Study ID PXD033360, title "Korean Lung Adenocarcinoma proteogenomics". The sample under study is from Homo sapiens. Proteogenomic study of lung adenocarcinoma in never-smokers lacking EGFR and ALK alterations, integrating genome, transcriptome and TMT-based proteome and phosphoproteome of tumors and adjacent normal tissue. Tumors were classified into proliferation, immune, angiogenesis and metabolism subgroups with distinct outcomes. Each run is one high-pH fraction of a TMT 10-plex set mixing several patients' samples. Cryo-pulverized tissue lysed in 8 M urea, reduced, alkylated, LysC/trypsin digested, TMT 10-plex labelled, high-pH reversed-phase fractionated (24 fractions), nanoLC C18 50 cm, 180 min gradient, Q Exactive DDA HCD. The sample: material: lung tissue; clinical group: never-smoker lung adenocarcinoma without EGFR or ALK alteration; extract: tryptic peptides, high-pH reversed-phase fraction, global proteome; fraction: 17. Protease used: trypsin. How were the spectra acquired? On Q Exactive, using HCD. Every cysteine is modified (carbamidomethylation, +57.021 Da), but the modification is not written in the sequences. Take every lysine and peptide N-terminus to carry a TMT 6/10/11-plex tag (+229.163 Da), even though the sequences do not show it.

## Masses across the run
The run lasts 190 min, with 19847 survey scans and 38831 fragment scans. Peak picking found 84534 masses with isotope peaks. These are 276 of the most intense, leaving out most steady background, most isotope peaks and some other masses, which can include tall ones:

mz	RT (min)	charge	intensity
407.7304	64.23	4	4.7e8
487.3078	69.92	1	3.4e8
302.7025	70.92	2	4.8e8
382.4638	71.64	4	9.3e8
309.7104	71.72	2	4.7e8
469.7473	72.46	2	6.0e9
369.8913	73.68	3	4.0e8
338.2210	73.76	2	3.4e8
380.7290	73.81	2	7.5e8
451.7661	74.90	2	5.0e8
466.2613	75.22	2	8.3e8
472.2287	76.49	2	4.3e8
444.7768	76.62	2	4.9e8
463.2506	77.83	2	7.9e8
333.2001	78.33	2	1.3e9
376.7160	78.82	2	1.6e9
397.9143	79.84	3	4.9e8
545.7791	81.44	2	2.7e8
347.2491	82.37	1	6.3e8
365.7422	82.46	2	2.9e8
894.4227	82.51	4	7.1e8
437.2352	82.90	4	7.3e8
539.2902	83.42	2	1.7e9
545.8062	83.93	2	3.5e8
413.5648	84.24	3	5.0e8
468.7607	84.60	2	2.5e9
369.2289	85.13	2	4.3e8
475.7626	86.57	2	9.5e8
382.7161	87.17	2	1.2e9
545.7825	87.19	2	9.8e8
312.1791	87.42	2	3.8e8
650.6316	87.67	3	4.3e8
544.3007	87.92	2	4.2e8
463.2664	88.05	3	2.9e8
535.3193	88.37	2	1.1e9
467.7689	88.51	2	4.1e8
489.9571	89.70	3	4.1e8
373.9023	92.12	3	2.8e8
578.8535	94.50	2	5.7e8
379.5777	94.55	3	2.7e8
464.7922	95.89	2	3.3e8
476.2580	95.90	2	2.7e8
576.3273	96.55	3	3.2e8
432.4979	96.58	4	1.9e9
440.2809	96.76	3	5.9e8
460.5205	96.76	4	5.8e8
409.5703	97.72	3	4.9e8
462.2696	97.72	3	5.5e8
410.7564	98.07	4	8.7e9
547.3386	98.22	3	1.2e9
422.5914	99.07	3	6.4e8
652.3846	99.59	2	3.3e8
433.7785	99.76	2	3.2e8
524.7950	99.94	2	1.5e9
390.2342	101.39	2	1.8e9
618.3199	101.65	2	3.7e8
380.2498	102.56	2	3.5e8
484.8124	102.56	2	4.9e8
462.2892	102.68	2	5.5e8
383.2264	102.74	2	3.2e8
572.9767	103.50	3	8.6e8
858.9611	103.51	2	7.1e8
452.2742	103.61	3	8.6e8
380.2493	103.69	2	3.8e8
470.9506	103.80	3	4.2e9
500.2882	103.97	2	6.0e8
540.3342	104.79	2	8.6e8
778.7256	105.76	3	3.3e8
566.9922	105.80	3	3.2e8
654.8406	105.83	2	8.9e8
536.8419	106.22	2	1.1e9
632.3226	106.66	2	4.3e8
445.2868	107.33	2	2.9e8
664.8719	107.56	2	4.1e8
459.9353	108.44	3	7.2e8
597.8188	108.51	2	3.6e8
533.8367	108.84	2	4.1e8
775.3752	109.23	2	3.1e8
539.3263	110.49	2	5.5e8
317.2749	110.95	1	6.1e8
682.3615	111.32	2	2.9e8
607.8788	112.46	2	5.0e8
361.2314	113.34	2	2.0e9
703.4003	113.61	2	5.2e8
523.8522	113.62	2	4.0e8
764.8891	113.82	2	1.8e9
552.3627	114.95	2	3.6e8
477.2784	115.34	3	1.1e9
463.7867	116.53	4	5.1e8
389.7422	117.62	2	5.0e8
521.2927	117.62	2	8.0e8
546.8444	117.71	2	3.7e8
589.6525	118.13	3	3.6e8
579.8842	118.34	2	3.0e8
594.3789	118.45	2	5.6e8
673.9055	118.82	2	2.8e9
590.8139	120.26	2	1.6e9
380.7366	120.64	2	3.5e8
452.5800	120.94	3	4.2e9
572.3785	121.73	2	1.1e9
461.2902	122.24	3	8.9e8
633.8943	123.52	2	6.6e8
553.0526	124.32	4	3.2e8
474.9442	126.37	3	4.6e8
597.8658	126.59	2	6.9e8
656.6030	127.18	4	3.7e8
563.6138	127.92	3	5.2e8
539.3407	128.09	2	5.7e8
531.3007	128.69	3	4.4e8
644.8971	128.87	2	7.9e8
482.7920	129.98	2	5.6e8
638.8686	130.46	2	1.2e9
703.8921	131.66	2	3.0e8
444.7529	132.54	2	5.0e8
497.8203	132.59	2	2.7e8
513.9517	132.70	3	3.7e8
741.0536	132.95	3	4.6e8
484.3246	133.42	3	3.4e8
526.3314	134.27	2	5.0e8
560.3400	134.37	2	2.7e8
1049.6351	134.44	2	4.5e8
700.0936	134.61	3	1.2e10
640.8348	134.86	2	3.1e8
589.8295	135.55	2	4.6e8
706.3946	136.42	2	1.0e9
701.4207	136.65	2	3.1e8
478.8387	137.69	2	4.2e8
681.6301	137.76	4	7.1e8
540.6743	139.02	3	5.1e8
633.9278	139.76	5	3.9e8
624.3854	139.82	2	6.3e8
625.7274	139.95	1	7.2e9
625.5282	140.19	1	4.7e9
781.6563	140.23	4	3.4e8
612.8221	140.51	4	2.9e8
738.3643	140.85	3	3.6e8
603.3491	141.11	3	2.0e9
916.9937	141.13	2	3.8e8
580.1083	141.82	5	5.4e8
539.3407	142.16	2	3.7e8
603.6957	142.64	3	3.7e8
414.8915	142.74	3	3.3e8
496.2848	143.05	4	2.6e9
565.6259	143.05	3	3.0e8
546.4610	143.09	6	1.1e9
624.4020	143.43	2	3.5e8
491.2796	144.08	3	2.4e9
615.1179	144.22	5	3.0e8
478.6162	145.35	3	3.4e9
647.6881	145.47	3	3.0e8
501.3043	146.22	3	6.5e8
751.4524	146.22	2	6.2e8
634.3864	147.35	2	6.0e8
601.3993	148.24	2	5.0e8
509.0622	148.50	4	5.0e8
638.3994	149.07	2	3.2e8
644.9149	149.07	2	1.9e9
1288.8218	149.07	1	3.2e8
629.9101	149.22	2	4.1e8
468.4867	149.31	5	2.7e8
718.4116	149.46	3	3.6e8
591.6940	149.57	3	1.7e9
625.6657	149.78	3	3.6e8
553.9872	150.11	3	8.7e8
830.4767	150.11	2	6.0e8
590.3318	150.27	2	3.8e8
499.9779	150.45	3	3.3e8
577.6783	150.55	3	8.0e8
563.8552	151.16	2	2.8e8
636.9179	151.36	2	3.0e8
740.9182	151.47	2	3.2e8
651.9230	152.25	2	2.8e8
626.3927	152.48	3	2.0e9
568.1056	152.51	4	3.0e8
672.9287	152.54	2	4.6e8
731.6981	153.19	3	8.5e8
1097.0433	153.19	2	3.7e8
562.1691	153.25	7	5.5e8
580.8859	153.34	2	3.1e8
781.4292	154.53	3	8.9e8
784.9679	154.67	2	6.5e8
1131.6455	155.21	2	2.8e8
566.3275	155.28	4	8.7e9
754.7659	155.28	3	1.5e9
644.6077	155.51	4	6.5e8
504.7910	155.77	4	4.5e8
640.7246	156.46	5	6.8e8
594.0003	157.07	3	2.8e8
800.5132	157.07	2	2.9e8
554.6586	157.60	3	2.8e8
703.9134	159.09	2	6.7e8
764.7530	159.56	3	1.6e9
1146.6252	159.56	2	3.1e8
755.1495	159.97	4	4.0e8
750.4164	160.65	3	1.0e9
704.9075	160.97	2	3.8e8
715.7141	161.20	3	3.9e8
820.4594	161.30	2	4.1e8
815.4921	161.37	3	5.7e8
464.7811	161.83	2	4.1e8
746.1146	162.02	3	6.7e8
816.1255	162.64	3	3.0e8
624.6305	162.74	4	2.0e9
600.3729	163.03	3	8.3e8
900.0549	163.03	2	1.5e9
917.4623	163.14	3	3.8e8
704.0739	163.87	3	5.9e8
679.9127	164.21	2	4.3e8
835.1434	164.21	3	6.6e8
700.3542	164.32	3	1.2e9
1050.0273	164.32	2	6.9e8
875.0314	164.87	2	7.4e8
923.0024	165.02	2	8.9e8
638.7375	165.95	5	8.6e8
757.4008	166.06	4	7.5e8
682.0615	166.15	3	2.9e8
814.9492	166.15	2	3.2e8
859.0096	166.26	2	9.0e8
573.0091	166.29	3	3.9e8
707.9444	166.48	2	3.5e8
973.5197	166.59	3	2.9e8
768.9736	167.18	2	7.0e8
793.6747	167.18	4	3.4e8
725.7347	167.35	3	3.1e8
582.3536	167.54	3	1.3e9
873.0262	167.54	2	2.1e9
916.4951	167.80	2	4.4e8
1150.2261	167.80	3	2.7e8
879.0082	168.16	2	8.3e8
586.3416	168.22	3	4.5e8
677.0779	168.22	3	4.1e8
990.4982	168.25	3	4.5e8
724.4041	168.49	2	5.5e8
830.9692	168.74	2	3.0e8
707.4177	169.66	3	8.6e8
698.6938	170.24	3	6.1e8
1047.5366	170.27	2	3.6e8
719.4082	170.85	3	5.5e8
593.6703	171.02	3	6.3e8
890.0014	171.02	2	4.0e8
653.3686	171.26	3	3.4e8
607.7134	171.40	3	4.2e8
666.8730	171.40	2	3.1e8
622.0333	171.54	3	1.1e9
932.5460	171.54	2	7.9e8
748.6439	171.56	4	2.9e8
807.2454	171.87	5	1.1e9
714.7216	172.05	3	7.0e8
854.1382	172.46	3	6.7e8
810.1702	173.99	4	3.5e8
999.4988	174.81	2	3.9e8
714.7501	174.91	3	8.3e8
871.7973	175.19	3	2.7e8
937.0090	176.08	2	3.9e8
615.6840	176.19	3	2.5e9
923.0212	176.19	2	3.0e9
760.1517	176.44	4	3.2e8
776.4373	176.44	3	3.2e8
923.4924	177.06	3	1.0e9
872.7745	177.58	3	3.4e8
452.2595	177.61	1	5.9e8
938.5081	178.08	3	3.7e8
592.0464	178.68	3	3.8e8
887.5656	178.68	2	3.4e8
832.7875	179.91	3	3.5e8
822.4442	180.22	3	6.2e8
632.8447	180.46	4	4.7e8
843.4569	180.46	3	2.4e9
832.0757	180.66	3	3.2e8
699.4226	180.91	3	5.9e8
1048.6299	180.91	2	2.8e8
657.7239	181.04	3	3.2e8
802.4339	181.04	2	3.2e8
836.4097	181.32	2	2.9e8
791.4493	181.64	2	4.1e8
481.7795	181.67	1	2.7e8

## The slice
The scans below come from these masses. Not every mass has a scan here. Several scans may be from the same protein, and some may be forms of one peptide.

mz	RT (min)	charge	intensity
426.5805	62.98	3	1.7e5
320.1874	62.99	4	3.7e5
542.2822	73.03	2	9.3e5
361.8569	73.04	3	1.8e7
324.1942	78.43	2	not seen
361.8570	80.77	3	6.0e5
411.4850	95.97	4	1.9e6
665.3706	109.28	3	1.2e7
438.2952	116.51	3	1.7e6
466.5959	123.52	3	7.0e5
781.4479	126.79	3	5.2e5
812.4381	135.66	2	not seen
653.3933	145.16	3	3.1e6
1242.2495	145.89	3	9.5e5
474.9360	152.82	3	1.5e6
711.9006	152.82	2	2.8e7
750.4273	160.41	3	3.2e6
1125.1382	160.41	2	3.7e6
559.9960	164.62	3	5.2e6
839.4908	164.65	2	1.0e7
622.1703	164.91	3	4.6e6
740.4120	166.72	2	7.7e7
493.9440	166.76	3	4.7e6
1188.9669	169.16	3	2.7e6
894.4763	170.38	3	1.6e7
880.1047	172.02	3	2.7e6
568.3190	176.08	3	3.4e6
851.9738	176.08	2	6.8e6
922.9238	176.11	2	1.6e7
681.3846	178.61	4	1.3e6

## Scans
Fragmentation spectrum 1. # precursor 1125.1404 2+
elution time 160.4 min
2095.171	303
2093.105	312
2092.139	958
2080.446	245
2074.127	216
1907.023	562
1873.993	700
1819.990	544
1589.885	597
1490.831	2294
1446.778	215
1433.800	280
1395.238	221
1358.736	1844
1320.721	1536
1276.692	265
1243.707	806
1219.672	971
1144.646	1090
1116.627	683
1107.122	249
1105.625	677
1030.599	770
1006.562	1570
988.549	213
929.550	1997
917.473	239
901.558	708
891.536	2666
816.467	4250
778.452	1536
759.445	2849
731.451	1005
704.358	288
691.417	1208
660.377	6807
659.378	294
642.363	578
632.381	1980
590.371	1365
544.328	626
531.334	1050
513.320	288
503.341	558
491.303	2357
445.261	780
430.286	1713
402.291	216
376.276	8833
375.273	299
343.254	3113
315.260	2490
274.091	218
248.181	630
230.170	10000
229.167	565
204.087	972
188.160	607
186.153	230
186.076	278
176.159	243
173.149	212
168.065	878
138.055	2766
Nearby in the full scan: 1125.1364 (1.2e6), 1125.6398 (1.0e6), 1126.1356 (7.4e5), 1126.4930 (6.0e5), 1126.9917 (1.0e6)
Peptide call: ISTEVGITNVDLSTVDK (confidence 99%)
Marked peaks: 230.17 = whole tag; 315.26 = a1; 343.25 = b1; 376.28 = y1; 402.29 = a2; 430.29 = b2; 491.30 = y2; 503.34 = a3; 513.32 = b3-H2O; 531.33 = b3; 590.37 = y3; 632.38 = a4; 642.36 = b4-H2O; 660.38 = b4; 691.42 = y4; 731.45 = a5; 759.45 = b5; 778.45 = y5; 816.47 = b6; 891.54 = y6; 901.56 = a7; 929.55 = b7; 988.55 = y7-H2O; 1006.56 = y7; 1030.60 = b8; 1105.63 = y8; 1116.63 = precursor-NH3++; 1144.65 = b9; 1219.67 = y9; 1243.71 = b10; 1320.72 = y10; 1358.74 = b11; 1433.80 = y11; 1490.83 = y12; 1589.89 = y13; 1819.99 = y15; 1873.99 = b16; 1907.02 = y16

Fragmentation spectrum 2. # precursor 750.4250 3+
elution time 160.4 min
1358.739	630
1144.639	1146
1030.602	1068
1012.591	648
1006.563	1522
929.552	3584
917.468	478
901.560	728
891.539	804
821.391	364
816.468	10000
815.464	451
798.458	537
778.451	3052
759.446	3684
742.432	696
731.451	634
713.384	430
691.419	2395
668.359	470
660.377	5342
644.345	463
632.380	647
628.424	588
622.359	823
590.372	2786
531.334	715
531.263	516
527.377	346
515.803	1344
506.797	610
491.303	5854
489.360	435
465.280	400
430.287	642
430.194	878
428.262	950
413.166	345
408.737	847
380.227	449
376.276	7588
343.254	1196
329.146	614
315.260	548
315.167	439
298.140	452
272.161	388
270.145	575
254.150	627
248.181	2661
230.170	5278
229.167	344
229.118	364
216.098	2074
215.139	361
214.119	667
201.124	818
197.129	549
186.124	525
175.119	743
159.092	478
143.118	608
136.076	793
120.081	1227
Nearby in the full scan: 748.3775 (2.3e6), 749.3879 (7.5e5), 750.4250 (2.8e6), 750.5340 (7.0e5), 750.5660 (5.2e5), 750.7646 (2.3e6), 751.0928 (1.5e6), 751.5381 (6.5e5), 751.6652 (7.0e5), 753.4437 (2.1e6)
The same neutral mass as scan 1, at another charge and at about the same time. The peaks in common include scan 1's b11, y1, y2, y3, y4, y5, y6 and y7.
Peptide call: ISTEVGITNVDLSTVDK (confidence 99%)
Marked peaks: 186.12 = int NV-CO; 197.13 = int IT-H2O; 201.12 = int LS; 214.12 = int NV; 215.14 = int IT; 216.10 = int TN; 229.12 = int EV; 230.17 = whole tag; 254.15 = int GIT-H2O; 272.16 = int GIT; 315.17 = int TNV; 315.26 = a1; 329.15 = int NVD; 343.25 = b1; 376.28 = y1; 430.19 = int TNVD; 430.29 = b2; 491.30 = y2; 531.33 = b3; 590.37 = y3; 632.38 = a4; 660.38 = b4; 691.42 = y4; 731.45 = a5; 759.45 = b5; 778.45 = y5; 798.46 = b6-H2O; 816.47 = b6; 891.54 = y6; 901.56 = a7; 929.55 = b7; 1006.56 = y7; 1012.59 = b8-H2O; 1030.60 = b8; 1144.64 = b9; 1358.74 = b11

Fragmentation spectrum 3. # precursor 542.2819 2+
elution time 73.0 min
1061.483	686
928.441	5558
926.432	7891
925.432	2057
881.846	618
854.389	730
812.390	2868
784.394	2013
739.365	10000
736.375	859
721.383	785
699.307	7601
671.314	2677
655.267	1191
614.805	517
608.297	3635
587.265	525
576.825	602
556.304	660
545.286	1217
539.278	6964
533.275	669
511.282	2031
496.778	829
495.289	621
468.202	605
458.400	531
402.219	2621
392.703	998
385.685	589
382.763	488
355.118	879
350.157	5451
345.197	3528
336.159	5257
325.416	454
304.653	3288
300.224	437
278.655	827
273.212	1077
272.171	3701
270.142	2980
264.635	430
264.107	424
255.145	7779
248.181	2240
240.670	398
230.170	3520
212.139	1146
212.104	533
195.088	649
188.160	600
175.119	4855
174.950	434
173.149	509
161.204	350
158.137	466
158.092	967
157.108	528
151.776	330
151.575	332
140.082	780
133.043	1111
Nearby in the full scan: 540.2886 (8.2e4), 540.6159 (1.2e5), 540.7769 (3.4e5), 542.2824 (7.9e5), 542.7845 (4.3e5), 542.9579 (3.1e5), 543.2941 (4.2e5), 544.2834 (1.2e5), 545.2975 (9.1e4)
Peptide call: N[+0.9840]GHCIPR (confidence 99%)
Marked peaks: 133.04 = immonium C(cam); 157.11 = y1-H2O; 158.09 = y1-NH3; 175.12 = y1; 195.09 = int GH; 230.17 = whole tag; 255.15 = y2-NH3; 264.64 = y4-NH3++; 272.17 = y2; 345.20 = b1; 350.16 = b4++; 355.12 = int GHC; 402.22 = b2; 468.20 = int GHCI; 511.28 = a3; 533.28 = precursor-H2O++; 539.28 = b3; 545.29 = y4; 671.31 = a4; 699.31 = b4; 739.37 = y6; 784.39 = a5; 812.39 = b5

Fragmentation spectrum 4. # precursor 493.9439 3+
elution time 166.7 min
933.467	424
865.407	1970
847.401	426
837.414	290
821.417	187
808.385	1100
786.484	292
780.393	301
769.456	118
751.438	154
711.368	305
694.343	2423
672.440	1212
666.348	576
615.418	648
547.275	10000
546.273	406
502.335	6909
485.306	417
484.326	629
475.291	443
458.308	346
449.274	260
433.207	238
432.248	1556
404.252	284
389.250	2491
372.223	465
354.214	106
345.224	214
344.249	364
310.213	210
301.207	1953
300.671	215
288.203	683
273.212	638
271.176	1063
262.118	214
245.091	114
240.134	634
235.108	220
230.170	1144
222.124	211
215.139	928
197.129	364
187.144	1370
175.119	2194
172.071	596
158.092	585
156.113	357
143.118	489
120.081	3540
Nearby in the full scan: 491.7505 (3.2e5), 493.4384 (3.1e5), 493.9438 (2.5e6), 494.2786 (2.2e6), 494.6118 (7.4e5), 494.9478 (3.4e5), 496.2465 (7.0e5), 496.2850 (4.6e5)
Peptide call: AMDFNGILTIR (confidence 99%)
Marked peaks: 120.08 = immonium F; 158.09 = y1-NH3; 172.07 = int NG; 175.12 = y1; 187.14 = int LT-CO; 197.13 = int LT-H2O; 215.14 = int LT; 230.17 = whole tag; 262.12 = int FN; 271.18 = y2-NH3; 273.21 = a1; 288.20 = y2; 301.21 = b1; 372.22 = y3-NH3; 389.25 = y3; 404.25 = a2; 432.25 = b2; 484.33 = y4-H2O; 485.31 = y4-NH3; 502.34 = y4; 547.28 = b3; 615.42 = y5; 666.35 = a4; 672.44 = y6; 694.34 = b4; 769.46 = y7-NH3; 780.39 = a5; 786.48 = y7; 808.39 = b5; 837.41 = a6; 847.40 = b6-H2O; 865.41 = b6

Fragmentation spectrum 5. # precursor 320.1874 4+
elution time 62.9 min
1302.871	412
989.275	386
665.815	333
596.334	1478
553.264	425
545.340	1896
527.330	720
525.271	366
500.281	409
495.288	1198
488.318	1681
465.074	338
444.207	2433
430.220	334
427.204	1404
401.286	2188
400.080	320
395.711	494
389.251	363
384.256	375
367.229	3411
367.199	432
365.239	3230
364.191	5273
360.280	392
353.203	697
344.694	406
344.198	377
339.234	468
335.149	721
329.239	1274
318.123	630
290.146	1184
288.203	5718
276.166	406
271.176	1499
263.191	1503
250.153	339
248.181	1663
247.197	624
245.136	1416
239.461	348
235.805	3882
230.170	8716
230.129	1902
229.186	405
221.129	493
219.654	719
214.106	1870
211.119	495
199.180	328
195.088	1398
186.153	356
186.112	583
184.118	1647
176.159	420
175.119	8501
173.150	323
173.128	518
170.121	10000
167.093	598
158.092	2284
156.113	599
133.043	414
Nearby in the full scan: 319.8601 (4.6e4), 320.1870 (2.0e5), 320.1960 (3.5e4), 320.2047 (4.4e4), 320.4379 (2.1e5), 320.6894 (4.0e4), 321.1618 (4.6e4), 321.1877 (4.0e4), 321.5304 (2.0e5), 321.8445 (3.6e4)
Peptide call: HQTHGSLLR (confidence 99%)
Marked peaks: 158.09 = y1-NH3; 175.12 = y1; 184.12 = b1++; 230.17 = whole tag; 245.14 = b4+++; 271.18 = y2-NH3; 288.20 = y2; 339.23 = a1; 367.20 = b4++; 367.23 = b1; 384.26 = y3-NH3; 395.71 = b5++; 401.29 = y3; 430.22 = b6-H2O++; 488.32 = y4; 495.29 = b2; 527.33 = y5-H2O; 545.34 = y5; 596.33 = b3

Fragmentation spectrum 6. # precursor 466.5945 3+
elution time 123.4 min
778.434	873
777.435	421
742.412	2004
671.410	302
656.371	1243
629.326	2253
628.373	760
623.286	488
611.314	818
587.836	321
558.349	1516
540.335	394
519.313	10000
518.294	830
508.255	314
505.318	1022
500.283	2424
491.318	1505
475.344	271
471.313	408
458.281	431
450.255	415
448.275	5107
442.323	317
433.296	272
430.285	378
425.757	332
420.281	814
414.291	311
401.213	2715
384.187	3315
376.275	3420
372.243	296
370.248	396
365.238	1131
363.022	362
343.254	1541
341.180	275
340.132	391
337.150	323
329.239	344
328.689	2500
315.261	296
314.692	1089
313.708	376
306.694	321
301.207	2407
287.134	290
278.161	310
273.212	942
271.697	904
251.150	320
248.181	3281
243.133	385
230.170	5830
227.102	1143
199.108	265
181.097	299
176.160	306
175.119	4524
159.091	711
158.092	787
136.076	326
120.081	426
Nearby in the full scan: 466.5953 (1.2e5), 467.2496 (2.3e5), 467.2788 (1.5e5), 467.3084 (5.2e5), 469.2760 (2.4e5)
Peptide call: AFAHLQ[+0.9840]VPER (confidence 99%)
Marked peaks: 120.08 = immonium F; 158.09 = y1-NH3; 175.12 = y1; 199.11 = int PE-CO; 227.10 = int PE; 230.17 = whole tag; 243.13 = int LQ[+0.9840]; 251.15 = int HL; 273.21 = a1; 287.13 = y2-NH3; 301.21 = b1; 328.69 = b4++; 384.19 = y3-NH3; 401.21 = y3; 420.28 = a2; 448.28 = b2; 491.32 = a3; 500.28 = y4; 519.31 = b3; 611.31 = y5-H2O; 628.37 = a4; 629.33 = y5; 656.37 = b4; 742.41 = y6

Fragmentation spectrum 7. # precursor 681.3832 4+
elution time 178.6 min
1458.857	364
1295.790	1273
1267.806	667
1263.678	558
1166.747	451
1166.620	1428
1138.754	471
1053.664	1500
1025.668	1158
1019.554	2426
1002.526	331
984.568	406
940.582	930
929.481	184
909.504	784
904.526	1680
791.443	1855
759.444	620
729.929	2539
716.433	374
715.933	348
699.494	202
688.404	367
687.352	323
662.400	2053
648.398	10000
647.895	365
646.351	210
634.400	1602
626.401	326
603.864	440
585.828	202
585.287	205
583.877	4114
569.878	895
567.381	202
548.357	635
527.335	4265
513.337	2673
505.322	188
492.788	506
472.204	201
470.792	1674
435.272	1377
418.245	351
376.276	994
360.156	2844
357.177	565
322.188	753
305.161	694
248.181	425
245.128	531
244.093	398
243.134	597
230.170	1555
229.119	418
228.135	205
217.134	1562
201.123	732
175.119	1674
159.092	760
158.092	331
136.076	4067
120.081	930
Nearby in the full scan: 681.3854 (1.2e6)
Peptide call: VRVPTTGIIEYPFDLENIIFR picked at isotope +1 (confidence 99%)
Marked peaks: 120.08 = immonium F; 136.08 = immonium Y; 158.09 = y1-NH3; 175.12 = y1; 201.12 = int DL-CO; 217.13 = int PF-CO; 228.14 = int NI; 229.12 = int DL; 230.17 = whole tag; 243.13 = int IE; 244.09 = int EN; 245.13 = int PF; 305.16 = y2-NH3; 322.19 = y2; 357.18 = int LEN; 360.16 = int PFD; 418.25 = y3-NH3; 435.27 = y3; 470.79 = b7++; 472.20 = int DLEN; 527.34 = b8++; 548.36 = y4; 567.38 = b3-NH3; 583.88 = b9++; 648.40 = b10++; 662.40 = y5; 729.93 = b11++; 791.44 = y6; 904.53 = y7; 909.50 = b14++; 940.58 = b7; 1002.53 = y8-NH3; 1019.55 = y8; 1025.67 = a8; 1053.66 = b8; 1138.75 = a9; 1166.62 = y9; 1166.75 = b9; 1263.68 = y10; 1295.79 = b10; 1458.86 = b11

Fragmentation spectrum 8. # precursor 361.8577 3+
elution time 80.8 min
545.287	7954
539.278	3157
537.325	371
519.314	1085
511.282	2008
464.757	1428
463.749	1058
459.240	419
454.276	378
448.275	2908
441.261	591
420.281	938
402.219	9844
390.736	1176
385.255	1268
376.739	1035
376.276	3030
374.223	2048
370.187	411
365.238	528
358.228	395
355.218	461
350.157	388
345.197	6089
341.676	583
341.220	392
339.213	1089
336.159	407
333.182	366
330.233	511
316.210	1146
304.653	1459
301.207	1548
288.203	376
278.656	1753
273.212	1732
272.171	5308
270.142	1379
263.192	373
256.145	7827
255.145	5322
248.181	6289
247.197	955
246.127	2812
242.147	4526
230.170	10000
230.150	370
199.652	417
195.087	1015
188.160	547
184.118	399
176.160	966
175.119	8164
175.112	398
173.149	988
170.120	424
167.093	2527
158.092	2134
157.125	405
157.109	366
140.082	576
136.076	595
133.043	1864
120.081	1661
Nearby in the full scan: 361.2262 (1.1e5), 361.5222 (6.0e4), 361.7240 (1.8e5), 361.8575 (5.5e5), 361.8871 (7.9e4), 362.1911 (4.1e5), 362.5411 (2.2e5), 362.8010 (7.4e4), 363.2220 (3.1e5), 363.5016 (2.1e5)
Same neutral mass as scan 3, at another charge, but 8 min later. Shared peaks include that scan's b1, b2, b3, b4++, y1, y2 and y4.
Peptide call: N[+0.9840]GHCIPR (confidence 99%)
Marked peaks: 133.04 = immonium C(cam); 157.11 = y1-H2O; 158.09 = y1-NH3; 167.09 = int GH-CO; 175.12 = y1; 195.09 = int GH; 230.17 = whole tag; 255.15 = y2-NH3; 270.14 = b3++; 272.17 = y2; 341.68 = y5++; 345.20 = b1; 350.16 = b4++; 370.19 = y6++; 374.22 = a2; 385.26 = y3; 402.22 = b2; 511.28 = a3; 539.28 = b3; 545.29 = y4

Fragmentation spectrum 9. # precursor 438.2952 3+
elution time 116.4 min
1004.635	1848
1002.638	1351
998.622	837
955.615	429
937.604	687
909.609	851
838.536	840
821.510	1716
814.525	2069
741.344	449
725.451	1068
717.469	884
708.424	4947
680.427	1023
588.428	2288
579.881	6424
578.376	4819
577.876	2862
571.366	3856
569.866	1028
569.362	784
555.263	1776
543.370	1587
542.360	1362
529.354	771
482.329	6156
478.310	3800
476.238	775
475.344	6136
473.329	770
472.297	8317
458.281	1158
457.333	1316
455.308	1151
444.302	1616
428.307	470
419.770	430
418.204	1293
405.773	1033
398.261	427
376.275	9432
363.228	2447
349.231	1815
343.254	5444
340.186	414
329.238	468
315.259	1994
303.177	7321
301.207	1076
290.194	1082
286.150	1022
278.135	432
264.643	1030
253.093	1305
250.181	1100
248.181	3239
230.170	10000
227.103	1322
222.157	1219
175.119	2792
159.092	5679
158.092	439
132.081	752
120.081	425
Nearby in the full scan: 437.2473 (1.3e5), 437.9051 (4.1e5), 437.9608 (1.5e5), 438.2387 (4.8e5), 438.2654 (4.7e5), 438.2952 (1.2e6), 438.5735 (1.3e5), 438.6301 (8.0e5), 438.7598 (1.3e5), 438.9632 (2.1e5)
Peptide call: IRPELVK (confidence 99%)
Marked peaks: 230.17 = whole tag; 250.18 = b2++; 290.19 = b3-NH3++; 315.26 = a1; 340.19 = int PEL; 343.25 = b1; 363.23 = b4++; 376.28 = y1; 419.77 = b5++; 457.33 = y2-H2O; 475.34 = y2; 482.33 = b2-NH3; 588.43 = y3; 708.42 = b4-NH3; 717.47 = y4; 725.45 = b4; 814.53 = y5; 821.51 = b5-NH3; 838.54 = b5; 909.61 = a6; 937.60 = b6

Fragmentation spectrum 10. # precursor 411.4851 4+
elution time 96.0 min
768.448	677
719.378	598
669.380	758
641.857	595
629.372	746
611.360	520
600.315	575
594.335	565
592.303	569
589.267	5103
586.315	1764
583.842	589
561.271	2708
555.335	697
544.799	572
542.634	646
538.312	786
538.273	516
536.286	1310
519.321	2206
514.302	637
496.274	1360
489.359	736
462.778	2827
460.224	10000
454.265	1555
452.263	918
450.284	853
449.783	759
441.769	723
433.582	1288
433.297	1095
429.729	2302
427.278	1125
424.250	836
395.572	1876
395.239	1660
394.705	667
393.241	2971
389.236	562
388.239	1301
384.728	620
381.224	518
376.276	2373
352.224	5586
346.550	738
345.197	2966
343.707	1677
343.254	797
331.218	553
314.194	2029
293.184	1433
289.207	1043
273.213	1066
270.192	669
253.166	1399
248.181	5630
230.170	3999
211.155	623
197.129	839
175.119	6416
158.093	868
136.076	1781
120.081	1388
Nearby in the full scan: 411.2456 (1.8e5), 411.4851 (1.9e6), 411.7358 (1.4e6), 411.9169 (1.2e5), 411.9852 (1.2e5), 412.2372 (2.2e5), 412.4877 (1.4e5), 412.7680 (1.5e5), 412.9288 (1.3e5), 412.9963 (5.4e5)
Peptide call: DDELRVNQLRR (confidence 99%)
Marked peaks: 158.09 = y1-NH3; 175.12 = y1; 230.17 = whole tag; 270.19 = int LR; 314.19 = y2-NH3; 331.22 = y2; 343.71 = y5++; 345.20 = b1; 352.22 = y8+++; 384.73 = y6-NH3++; 393.24 = y6++; 395.24 = y9+++; 395.57 = y9+++ 13C; 427.28 = y3-NH3; 429.73 = b5++; 433.58 = y10+++; 460.22 = b2; 462.78 = y7-NH3++; 519.32 = y8-NH3++; 536.29 = b7++; 555.34 = y4-NH3; 561.27 = a3; 583.84 = y9-NH3++; 589.27 = b3; 600.32 = b8++; 669.38 = y5-NH3; 768.45 = y6-NH3

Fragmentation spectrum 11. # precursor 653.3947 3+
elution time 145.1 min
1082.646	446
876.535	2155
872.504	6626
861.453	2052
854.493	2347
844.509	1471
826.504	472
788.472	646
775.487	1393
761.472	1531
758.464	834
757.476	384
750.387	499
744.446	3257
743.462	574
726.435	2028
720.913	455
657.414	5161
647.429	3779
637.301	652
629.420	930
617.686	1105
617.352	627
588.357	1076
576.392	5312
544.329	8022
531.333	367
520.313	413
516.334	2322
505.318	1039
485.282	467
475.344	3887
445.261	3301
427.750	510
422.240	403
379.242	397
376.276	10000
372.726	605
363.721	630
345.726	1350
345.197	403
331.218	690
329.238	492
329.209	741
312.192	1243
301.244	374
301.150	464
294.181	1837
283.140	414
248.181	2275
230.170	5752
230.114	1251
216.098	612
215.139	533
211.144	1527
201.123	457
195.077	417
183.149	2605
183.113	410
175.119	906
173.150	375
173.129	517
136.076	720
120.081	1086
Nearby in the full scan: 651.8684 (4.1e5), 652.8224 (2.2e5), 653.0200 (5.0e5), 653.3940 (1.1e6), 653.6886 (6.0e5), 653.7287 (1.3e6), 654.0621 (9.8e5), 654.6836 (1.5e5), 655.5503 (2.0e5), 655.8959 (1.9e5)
Peptide call: TNVLSQPLTQATVK (confidence 99%)
Marked peaks: 173.13 = int LS-CO; 183.11 = int LS-H2O; 183.15 = int PL-CO; 201.12 = int LS; 211.14 = int PL; 215.14 = int LT; 216.10 = int SQ; 230.11 = int TQ; 230.17 = whole tag; 283.14 = int TQA-H2O; 294.18 = int PLT-H2O; 301.15 = int TQA; 312.19 = int PLT; 331.22 = b1; 376.28 = y1; 379.24 = y5-H2O++; 445.26 = b2; 475.34 = y2; 516.33 = a3; 544.33 = b3; 576.39 = y3; 629.42 = y4-H2O; 647.43 = y4; 657.41 = b4; 726.44 = b5-H2O; 744.45 = b5; 758.46 = y5-NH3; 775.49 = y5; 844.51 = a6; 854.49 = b6-H2O; 872.50 = b6; 876.54 = y6; 1082.65 = b8

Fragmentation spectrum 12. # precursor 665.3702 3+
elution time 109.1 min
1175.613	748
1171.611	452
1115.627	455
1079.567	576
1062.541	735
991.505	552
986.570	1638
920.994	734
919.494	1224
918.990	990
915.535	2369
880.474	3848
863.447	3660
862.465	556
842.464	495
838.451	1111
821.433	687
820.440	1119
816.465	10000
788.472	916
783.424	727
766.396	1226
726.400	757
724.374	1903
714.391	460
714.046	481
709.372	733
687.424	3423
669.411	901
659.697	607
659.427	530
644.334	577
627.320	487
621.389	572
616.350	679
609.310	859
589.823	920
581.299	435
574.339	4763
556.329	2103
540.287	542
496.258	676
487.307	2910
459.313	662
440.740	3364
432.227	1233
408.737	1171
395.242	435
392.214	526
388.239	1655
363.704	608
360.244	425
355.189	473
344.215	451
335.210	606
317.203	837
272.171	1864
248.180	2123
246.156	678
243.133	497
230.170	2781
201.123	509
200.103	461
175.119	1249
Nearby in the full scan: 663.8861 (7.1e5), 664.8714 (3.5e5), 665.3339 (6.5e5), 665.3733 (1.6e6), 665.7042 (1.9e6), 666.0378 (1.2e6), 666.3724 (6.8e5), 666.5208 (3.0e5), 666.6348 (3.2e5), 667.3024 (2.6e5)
Peptide call: SAVSLEVAQPGPSNRPR (confidence 99%)
Marked peaks: 175.12 = y1; 200.10 = int AQ; 201.12 = int SL; 230.17 = whole tag; 243.13 = int LE; 272.17 = y2; 317.20 = b1; 355.19 = y6-NH3++; 360.24 = a2; 363.70 = y6++; 388.24 = b2; 392.21 = y7++; 432.23 = y8-NH3++; 440.74 = y8++; 459.31 = a3; 487.31 = b3; 496.26 = y9-NH3++; 540.29 = y10++; 556.33 = b4-H2O; 574.34 = b4; 589.82 = y11++; 609.31 = int PGPSNR; 659.43 = a5; 659.70 = precursor-NH3+++; 669.41 = b5-H2O; 687.42 = b5; 709.37 = y6-NH3; 726.40 = y6; 766.40 = y7-NH3; 783.42 = y7; 788.47 = a6; 816.47 = b6; 862.47 = y8-H2O; 863.45 = y8-NH3; 880.47 = y8; 915.54 = b7; 986.57 = b8; 991.51 = y9-NH3; 1062.54 = y10-NH3; 1079.57 = y10

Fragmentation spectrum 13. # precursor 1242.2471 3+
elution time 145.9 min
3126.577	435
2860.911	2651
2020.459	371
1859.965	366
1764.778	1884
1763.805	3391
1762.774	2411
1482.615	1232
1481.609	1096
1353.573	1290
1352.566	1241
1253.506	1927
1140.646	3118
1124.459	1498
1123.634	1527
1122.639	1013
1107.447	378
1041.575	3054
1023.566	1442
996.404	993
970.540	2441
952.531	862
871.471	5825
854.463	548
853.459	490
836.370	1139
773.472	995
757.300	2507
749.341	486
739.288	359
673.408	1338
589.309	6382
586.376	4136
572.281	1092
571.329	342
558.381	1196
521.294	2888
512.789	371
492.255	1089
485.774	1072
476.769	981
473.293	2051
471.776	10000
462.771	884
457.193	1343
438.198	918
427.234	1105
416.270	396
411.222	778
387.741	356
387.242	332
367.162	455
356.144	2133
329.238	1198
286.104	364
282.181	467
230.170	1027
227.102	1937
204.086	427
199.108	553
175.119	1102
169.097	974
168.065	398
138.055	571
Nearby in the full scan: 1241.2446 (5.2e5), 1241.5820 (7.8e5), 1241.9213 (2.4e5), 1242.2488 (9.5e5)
Peptide call: VSGISM[+15.9949]DVAVPEETGQDPALEVEQCSCPPGYR picked at isotope +2 (confidence 90%) or VSGISMDVAVP[+15.9949]EETGQDPALEVEQCSCPPGYR picked at isotope +2 (confidence 10%)
Marked peaks, assuming the first: 175.12 = y1; 230.17 = whole tag; 282.18 = int PAL; 329.24 = b1; 356.14 = int PEE; 411.22 = int PALE; 416.27 = b2; 457.19 = int PEET; 473.29 = b3; 492.26 = y4; 558.38 = a4; 572.28 = y5-NH3; 586.38 = b4; 589.31 = y5; 673.41 = b5; 749.34 = y6; 836.37 = y7; 871.47 = b7-CH4SO; 970.54 = b8-CH4SO; 996.40 = y8; 1041.58 = b9-CH4SO; 1124.46 = y9; 1140.65 = b10-CH4SO; 1253.51 = y10; 1352.57 = y11; 1353.57 = y11 13C; 1481.61 = y12; 1482.62 = y12 13C; 1762.77 = y15

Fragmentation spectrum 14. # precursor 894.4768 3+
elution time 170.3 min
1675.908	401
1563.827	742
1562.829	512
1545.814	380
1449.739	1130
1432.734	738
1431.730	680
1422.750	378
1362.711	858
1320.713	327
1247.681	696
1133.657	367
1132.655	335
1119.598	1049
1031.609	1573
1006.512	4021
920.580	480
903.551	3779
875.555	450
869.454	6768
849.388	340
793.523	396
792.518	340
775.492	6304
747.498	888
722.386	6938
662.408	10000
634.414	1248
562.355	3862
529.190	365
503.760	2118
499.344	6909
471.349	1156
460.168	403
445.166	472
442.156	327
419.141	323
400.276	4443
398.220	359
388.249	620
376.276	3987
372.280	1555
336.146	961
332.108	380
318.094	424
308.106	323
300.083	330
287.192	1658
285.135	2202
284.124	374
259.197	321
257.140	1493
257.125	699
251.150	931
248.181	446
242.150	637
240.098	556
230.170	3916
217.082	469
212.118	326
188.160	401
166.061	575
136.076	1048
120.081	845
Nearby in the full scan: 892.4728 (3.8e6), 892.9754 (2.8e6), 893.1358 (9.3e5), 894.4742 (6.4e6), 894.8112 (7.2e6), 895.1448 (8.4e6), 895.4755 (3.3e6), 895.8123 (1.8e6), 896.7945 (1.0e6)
Peptide call: GLVYIQQTDDSLIHFCWK (confidence 99%)
Marked peaks: 120.08 = immonium F; 136.08 = immonium Y; 217.08 = int TD; 230.17 = whole tag; 242.15 = int IQ; 251.15 = int IH; 257.13 = int QQ; 257.14 = int HF-CO; 259.20 = a1; 285.14 = int HF; 287.19 = b1; 300.08 = int DDS-H2O; 308.11 = int FC; 318.09 = int DDS; 332.11 = int TDD; 372.28 = a2; 376.28 = y1; 398.22 = int IHF; 400.28 = b2; 419.14 = int TDDS; 445.17 = int HFC; 460.17 = int QTDD; 471.35 = a3; 499.34 = b3; 503.76 = y5++; 562.36 = y2; 634.41 = a4; 662.41 = b4; 722.39 = y3; 747.50 = a5; 775.49 = b5; 869.45 = y4; 875.56 = a6; 903.55 = b6; 1006.51 = y5; 1031.61 = b7; 1119.60 = y6; 1132.66 = b8; 1133.66 = b8 13C; 1247.68 = b9; 1362.71 = b10; 1431.73 = b11-H2O; 1432.73 = b11-H2O 13C; 1449.74 = b11; 1545.81 = b12-NH3; 1562.83 = b12; 1563.83 = b12 13C; 1675.91 = b13

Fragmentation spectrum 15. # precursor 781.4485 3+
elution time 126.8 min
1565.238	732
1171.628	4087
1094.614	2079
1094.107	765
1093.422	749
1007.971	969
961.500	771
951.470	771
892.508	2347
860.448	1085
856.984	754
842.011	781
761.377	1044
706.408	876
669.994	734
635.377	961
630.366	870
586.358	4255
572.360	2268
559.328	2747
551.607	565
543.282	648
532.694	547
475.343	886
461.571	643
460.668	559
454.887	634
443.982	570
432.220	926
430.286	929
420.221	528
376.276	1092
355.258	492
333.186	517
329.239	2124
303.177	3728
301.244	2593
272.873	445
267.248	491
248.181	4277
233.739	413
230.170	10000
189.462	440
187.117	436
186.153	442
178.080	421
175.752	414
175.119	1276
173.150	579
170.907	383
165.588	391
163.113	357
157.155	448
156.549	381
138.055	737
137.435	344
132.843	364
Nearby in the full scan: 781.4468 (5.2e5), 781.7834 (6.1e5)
Peptide call: VTEAPSKPITVTVEEQR (confidence 99%)
Marked peaks: 175.12 = y1; 230.17 = whole tag; 301.24 = a1; 303.18 = y2; 329.24 = b1; 430.29 = b2; 432.22 = y3; 559.33 = b3; 586.36 = b7++; 630.37 = b4; 761.38 = y6; 842.01 = b12++; 856.98 = y13++; 860.45 = y7; 892.51 = y14++; 961.50 = y8; 1171.63 = y10

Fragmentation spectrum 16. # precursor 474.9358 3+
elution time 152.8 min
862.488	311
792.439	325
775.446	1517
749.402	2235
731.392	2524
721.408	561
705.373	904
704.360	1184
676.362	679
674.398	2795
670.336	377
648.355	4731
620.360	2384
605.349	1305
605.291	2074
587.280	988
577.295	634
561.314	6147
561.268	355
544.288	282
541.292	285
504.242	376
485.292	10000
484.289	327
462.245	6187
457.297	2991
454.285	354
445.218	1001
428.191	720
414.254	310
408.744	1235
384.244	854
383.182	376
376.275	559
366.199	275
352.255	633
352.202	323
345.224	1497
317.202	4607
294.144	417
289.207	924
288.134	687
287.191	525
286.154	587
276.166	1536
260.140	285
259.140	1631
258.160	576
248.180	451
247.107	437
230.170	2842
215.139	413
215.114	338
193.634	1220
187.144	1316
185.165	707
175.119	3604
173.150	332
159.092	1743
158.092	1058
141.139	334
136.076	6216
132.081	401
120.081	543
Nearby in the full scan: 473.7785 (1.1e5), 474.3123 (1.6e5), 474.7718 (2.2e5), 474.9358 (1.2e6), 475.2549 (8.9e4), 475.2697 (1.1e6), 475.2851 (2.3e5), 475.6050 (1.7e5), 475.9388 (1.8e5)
Peptide call: SPAYTLVWTR (confidence 99%)
Marked peaks: 136.08 = immonium Y; 158.09 = y1-NH3; 159.09 = immonium W; 175.12 = y1; 187.14 = int TL-CO; 215.14 = int TL; 230.17 = whole tag; 258.16 = int VW-CO; 259.14 = y2-NH3; 260.14 = int WT-CO; 276.17 = y2; 286.15 = int VW; 288.13 = int WT; 289.21 = a1; 317.20 = b1; 414.25 = b2; 445.22 = y3-NH3; 457.30 = a3; 462.25 = y3; 485.29 = b3; 544.29 = y4-NH3; 561.31 = y4; 620.36 = a4; 648.36 = b4; 674.40 = y5; 721.41 = a5; 731.39 = b5-H2O; 749.40 = b5; 775.45 = y6; 862.49 = b6

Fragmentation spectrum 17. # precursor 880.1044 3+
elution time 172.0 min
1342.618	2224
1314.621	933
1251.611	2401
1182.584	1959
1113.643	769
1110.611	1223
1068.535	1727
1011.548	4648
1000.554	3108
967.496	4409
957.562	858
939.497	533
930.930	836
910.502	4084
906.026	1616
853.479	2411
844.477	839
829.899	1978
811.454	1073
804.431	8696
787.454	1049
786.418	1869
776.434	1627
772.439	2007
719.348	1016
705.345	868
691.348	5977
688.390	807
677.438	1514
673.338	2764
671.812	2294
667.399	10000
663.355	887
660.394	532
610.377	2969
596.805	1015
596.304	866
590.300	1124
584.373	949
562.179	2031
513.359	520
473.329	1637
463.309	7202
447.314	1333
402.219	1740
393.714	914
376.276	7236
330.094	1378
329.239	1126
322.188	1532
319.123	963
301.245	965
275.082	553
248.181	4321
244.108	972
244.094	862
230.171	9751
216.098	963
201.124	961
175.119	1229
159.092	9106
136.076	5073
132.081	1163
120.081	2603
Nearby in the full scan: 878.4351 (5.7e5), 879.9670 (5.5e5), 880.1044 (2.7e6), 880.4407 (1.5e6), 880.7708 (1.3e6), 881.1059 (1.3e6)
Peptide call: GDTSTIYTNCWVTGWGFSK (confidence 99%)
Marked peaks: 120.08 = immonium F; 136.08 = immonium Y; 159.09 = immonium W; 201.12 = int VT; 216.10 = int TN; 230.17 = whole tag; 244.11 = int GW; 275.08 = int NC; 376.28 = y1; 402.22 = b2; 463.31 = y2; 590.30 = b4; 610.38 = y3; 663.36 = a5; 667.40 = y4; 673.34 = b5-H2O; 691.35 = b5; 776.43 = a6; 786.42 = b6-H2O; 804.43 = b6; 853.48 = y5; 910.50 = y6; 939.50 = a7; 967.50 = b7; 1011.55 = y7; 1068.54 = b8; 1110.61 = y8; 1182.58 = b9; 1314.62 = a10; 1342.62 = b10

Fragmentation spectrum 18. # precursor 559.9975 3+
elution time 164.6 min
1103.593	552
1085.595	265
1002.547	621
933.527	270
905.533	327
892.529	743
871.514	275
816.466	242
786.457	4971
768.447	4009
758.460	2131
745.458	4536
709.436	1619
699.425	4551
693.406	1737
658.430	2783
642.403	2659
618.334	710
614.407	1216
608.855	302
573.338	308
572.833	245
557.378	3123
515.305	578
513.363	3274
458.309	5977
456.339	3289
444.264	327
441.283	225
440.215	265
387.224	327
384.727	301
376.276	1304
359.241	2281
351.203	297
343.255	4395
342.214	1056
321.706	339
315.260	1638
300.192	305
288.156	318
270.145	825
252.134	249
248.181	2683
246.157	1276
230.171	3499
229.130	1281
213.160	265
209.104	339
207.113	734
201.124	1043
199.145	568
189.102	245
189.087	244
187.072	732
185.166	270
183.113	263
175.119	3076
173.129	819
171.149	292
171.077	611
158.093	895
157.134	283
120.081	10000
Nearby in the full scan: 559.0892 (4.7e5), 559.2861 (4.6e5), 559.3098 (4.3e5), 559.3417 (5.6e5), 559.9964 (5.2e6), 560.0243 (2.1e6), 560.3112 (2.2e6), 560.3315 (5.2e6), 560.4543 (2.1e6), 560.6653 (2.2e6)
Peptide call: ILGEGSFSTVVLAR (confidence 99%)
Marked peaks: 120.08 = immonium F; 158.09 = y1-NH3; 171.08 = int ST-H2O; 171.15 = int VV-CO; 173.13 = int TV-CO; 175.12 = y1; 183.11 = int TV-H2O; 185.17 = int VL-CO; 187.07 = int GE; 189.09 = int ST; 199.15 = int VV; 201.12 = int TV; 213.16 = int VL; 229.13 = y2-NH3; 230.17 = whole tag; 246.16 = y2; 270.15 = int STV-H2O; 288.16 = int STV; 300.19 = int TVV; 315.26 = a1; 342.21 = y3-NH3; 343.26 = b1; 359.24 = y3; 387.22 = int STVV; 441.28 = y4-NH3; 456.34 = b2; 458.31 = y4; 513.36 = b3; 557.38 = y5; 614.41 = a4; 642.40 = b4; 658.43 = y6; 699.43 = b5; 745.46 = y7; 758.46 = a6; 768.45 = b6-H2O; 786.46 = b6; 892.53 = y8; 905.53 = a7; 933.53 = b7; 1002.55 = b8-H2O; 1103.59 = b9-H2O

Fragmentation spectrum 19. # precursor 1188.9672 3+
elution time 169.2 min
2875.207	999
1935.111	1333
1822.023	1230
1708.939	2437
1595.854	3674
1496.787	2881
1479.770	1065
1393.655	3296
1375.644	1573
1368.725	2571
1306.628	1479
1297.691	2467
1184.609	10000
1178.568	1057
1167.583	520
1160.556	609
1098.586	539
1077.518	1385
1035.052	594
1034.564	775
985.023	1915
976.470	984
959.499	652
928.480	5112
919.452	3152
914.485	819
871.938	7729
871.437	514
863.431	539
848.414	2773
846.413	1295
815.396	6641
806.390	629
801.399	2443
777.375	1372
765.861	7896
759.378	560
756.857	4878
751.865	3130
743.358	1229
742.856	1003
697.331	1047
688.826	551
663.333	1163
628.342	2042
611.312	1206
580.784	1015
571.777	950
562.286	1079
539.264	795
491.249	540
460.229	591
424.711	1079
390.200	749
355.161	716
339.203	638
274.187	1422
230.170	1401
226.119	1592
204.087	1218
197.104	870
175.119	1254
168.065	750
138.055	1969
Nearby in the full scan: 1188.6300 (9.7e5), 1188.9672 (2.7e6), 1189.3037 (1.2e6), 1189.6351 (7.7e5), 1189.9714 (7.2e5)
Peptide call: CTATNAAGTTQSHVLLLVQALPQISMPQEVR picked at isotope +1 (confidence 99%)
Marked peaks: 175.12 = y1; 226.12 = int PQ; 230.17 = whole tag; 274.19 = y2; 339.20 = int LPQ; 355.16 = int PQE; 390.20 = b1; 491.25 = b2; 562.29 = b3; 611.31 = y5-NH3; 628.34 = y5; 663.33 = b4; 756.86 = b13-H2O++; 759.38 = y6; 765.86 = b13++; 777.38 = b5; 806.39 = b14-H2O++; 815.40 = b14++; 846.41 = y7; 848.41 = b6; 863.43 = b15-NH3++; 871.94 = b15++; 919.45 = b7; 928.48 = b16++; 959.50 = y8; 976.47 = b8; 985.02 = b17++; 1034.56 = b18++; 1077.52 = b9; 1098.59 = b19++; 1160.56 = b10-H2O; 1167.58 = y10-NH3; 1178.57 = b10; 1184.61 = y10; 1297.69 = y11; 1306.63 = b11; 1368.73 = y12; 1375.64 = b12-H2O; 1393.66 = b12; 1479.77 = y13-NH3; 1496.79 = y13; 1595.85 = y14; 1708.94 = y15; 1822.02 = y16; 1935.11 = y17

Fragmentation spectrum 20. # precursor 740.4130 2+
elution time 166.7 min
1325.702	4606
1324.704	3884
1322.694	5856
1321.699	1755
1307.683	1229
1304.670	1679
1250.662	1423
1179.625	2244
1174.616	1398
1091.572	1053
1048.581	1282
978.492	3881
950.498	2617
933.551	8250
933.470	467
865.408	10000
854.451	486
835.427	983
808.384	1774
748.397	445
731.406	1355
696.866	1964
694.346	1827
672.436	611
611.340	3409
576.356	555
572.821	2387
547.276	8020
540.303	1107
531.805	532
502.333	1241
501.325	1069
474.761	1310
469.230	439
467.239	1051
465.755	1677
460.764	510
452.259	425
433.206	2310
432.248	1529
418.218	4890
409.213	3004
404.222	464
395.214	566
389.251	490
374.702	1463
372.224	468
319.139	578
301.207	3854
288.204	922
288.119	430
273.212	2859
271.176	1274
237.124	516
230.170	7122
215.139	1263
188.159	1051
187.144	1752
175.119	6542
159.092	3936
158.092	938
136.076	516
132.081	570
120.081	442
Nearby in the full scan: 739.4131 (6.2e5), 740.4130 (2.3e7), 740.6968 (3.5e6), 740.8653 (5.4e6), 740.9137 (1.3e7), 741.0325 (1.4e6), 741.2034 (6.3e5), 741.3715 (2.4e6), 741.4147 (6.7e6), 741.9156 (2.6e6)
The same neutral mass as scan 4, in a different charge state and at about the same time. The peaks in common include scan 4's b4, b5, b6, y1, y2, y3, y4 and y6.
Peptide call: AMDFNGILTIR (confidence 99%)
Marked peaks: 120.08 = immonium F; 158.09 = y1-NH3; 175.12 = y1; 187.14 = int LT-CO; 215.14 = int LT; 230.17 = whole tag; 271.18 = y2-NH3; 273.21 = a1; 288.20 = y2; 301.21 = b1; 319.14 = int FNG; 372.22 = y3-NH3; 389.25 = y3; 432.25 = b2; 502.33 = y4; 547.28 = b3; 672.44 = y6; 694.35 = b4; 731.41 = precursor-H2O++; 808.38 = b5; 865.41 = b6; 933.55 = y8; 950.50 = a7; 978.49 = b7; 1048.58 = y9; 1091.57 = b8; 1174.62 = b9-H2O; 1179.63 = y10

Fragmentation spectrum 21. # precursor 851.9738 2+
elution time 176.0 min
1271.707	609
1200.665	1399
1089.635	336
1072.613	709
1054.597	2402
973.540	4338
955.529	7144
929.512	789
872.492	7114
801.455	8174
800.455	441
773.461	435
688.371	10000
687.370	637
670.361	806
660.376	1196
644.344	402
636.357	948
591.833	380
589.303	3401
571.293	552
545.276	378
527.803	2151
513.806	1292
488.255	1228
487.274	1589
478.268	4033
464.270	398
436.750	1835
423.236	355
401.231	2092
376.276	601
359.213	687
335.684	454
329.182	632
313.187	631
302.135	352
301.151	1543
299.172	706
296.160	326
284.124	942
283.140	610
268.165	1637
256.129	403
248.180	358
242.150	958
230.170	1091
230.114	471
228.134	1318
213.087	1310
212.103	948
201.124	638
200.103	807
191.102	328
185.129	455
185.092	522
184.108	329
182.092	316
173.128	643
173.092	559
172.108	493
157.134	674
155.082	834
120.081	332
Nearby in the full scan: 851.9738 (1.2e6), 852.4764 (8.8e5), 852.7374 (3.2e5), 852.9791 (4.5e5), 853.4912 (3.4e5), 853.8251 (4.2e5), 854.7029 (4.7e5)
Peptide call: EETVLATVQALQTA (confidence 99%)
Marked peaks: 157.13 = int LA-CO; 172.11 = int QA-CO; 173.09 = y2-H2O; 173.13 = int TV-CO; 185.13 = int LA; 191.10 = y2; 200.10 = int QA; 201.12 = int TV; 212.10 = int QT-H2O; 228.13 = int VQ; 230.11 = int QT; 230.17 = whole tag; 242.15 = int LQ; 299.17 = int VQA; 301.15 = y3-H2O; 302.14 = y3-NH3; 313.19 = int QAL; 329.18 = int TVQ; 359.21 = b1; 488.26 = b2; 571.29 = b3-H2O; 589.30 = b3; 660.38 = a4; 670.36 = b4-H2O; 688.37 = b4; 773.46 = a5; 801.46 = b5; 872.49 = b6; 955.53 = b7-H2O; 973.54 = b7; 1054.60 = b8-H2O; 1072.61 = b8; 1200.67 = b9; 1271.71 = b10

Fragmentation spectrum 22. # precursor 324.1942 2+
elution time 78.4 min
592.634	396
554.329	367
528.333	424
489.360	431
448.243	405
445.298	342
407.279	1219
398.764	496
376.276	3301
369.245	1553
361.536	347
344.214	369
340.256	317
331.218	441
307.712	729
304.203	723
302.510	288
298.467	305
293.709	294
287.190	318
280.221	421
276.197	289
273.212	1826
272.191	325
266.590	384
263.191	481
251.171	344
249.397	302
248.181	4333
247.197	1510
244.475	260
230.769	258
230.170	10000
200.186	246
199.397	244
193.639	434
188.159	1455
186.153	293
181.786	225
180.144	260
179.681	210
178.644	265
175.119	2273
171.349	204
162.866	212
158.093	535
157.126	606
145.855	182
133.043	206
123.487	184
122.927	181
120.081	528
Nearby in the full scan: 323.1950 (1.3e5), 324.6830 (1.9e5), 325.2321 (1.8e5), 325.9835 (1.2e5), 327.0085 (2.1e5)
Peptide call: unidentified

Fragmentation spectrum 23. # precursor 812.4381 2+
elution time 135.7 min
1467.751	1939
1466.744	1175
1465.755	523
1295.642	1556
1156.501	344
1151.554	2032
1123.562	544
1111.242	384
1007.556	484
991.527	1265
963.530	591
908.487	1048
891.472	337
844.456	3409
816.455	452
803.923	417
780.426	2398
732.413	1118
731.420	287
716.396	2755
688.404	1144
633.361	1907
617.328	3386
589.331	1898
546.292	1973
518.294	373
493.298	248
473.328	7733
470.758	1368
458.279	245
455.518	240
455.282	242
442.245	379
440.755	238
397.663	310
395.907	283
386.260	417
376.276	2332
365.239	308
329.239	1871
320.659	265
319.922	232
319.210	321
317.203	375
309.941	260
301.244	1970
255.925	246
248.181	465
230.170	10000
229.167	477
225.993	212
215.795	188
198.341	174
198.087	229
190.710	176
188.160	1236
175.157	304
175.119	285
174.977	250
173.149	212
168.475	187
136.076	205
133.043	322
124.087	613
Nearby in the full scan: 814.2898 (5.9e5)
Peptide call: VGCAVQFCPK (confidence 99%)
Marked peaks: 133.04 = immonium C(cam); 230.17 = whole tag; 301.24 = a1; 329.24 = b1; 376.28 = y1; 386.26 = b2; 473.33 = y2; 518.29 = a3; 546.29 = b3; 589.33 = a4; 617.33 = b4; 633.36 = y3; 688.40 = a5; 716.40 = b5; 780.43 = y4; 803.92 = precursor-NH3++; 816.46 = a6; 844.46 = b6; 908.49 = y5; 963.53 = a7; 991.53 = b7; 1007.56 = y6; 1123.56 = a8; 1151.55 = b8; 1295.64 = y9

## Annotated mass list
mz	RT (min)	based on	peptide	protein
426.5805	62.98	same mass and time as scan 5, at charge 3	HQTHGSLLR	HSPG2
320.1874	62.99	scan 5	HQTHGSLLR	HSPG2
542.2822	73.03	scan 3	N[+0.9840]GHCIPR	HSPG2
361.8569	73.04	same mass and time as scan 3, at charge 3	N[+0.9840]GHCIPR	HSPG2
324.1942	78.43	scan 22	unassigned	-
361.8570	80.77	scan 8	N[+0.9840]GHCIPR	HSPG2
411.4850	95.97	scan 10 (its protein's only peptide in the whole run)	DDELRVNQLRR	ALG11 (rests on one peptide)
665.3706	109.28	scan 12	SAVSLEVAQPGPSNRPR	HSPG2
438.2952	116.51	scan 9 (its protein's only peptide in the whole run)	IRPELVK	LILRB2 (rests on one peptide)
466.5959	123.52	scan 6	AFAHLQ[+0.9840]VPER	HSPG2
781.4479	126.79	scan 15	VTEAPSKPITVTVEEQR	HSPG2
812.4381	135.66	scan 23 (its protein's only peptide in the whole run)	VGCAVQFCPK	GLIPR1 (rests on one peptide)
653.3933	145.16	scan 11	TNVLSQPLTQATVK	RPN2
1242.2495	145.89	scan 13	VSGISM[+15.9949]DVAVPEETGQDPALEVEQCSCPPGYR picked at isotope +2 (site uncertain)	HSPG2
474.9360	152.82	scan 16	SPAYTLVWTR	HSPG2
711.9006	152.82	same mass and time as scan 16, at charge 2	SPAYTLVWTR	HSPG2
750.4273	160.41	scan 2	ISTEVGITNVDLSTVDK	RPN2
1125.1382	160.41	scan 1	ISTEVGITNVDLSTVDK	RPN2
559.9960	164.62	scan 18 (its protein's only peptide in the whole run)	ILGEGSFSTVVLAR	PDPK1 (or a close relative) (rests on one peptide)
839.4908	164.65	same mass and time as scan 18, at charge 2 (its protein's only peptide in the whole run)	ILGEGSFSTVVLAR	PDPK1 (or a close relative) (rests on one peptide)
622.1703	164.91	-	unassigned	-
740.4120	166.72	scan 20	AMDFNGILTIR	HSPG2
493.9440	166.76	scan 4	AMDFNGILTIR	HSPG2
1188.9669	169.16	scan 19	CTATNAAGTTQSHVLLLVQALPQISMPQEVR picked at isotope +1	HSPG2
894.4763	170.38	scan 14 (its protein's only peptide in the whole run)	GLVYIQQTDDSLIHFCWK	ADRM1 (rests on one peptide)
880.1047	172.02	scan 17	GDTSTIYTNCWVTGWGFSK	KLKB1
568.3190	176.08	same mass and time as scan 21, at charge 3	EETVLATVQALQTA	RPN2
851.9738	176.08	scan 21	EETVLATVQALQTA	RPN2
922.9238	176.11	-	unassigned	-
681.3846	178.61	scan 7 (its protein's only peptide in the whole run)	VRVPTTGIIEYPFDLENIIFR picked at isotope +1	GNA11 (or a close relative) (rests on one peptide)

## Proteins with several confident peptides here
- Scans 1, 2, 11 and 21: 3 peptides of Dolichyl-diphosphooligosaccharide--protein glycosyltransferase subunit 2 (RPN2, P04844). These scans cover residues 155-168, 293-306 and 369-385 of its 631 residues.
- Scans 3, 4, 5, 6, 8, 12, 13, 15, 16, 19 and 20: 9 peptides of Basement membrane-specific heparan sulfate proteoglycan core protein (HSPG2, P98160). These scans cover residues 294-300, 1102-1133, 1507-1523, 1763-1779, 1799-1808, 1818-1828, 2196-2204, 3555-3585 and 3652-3661 of its 4391 residues.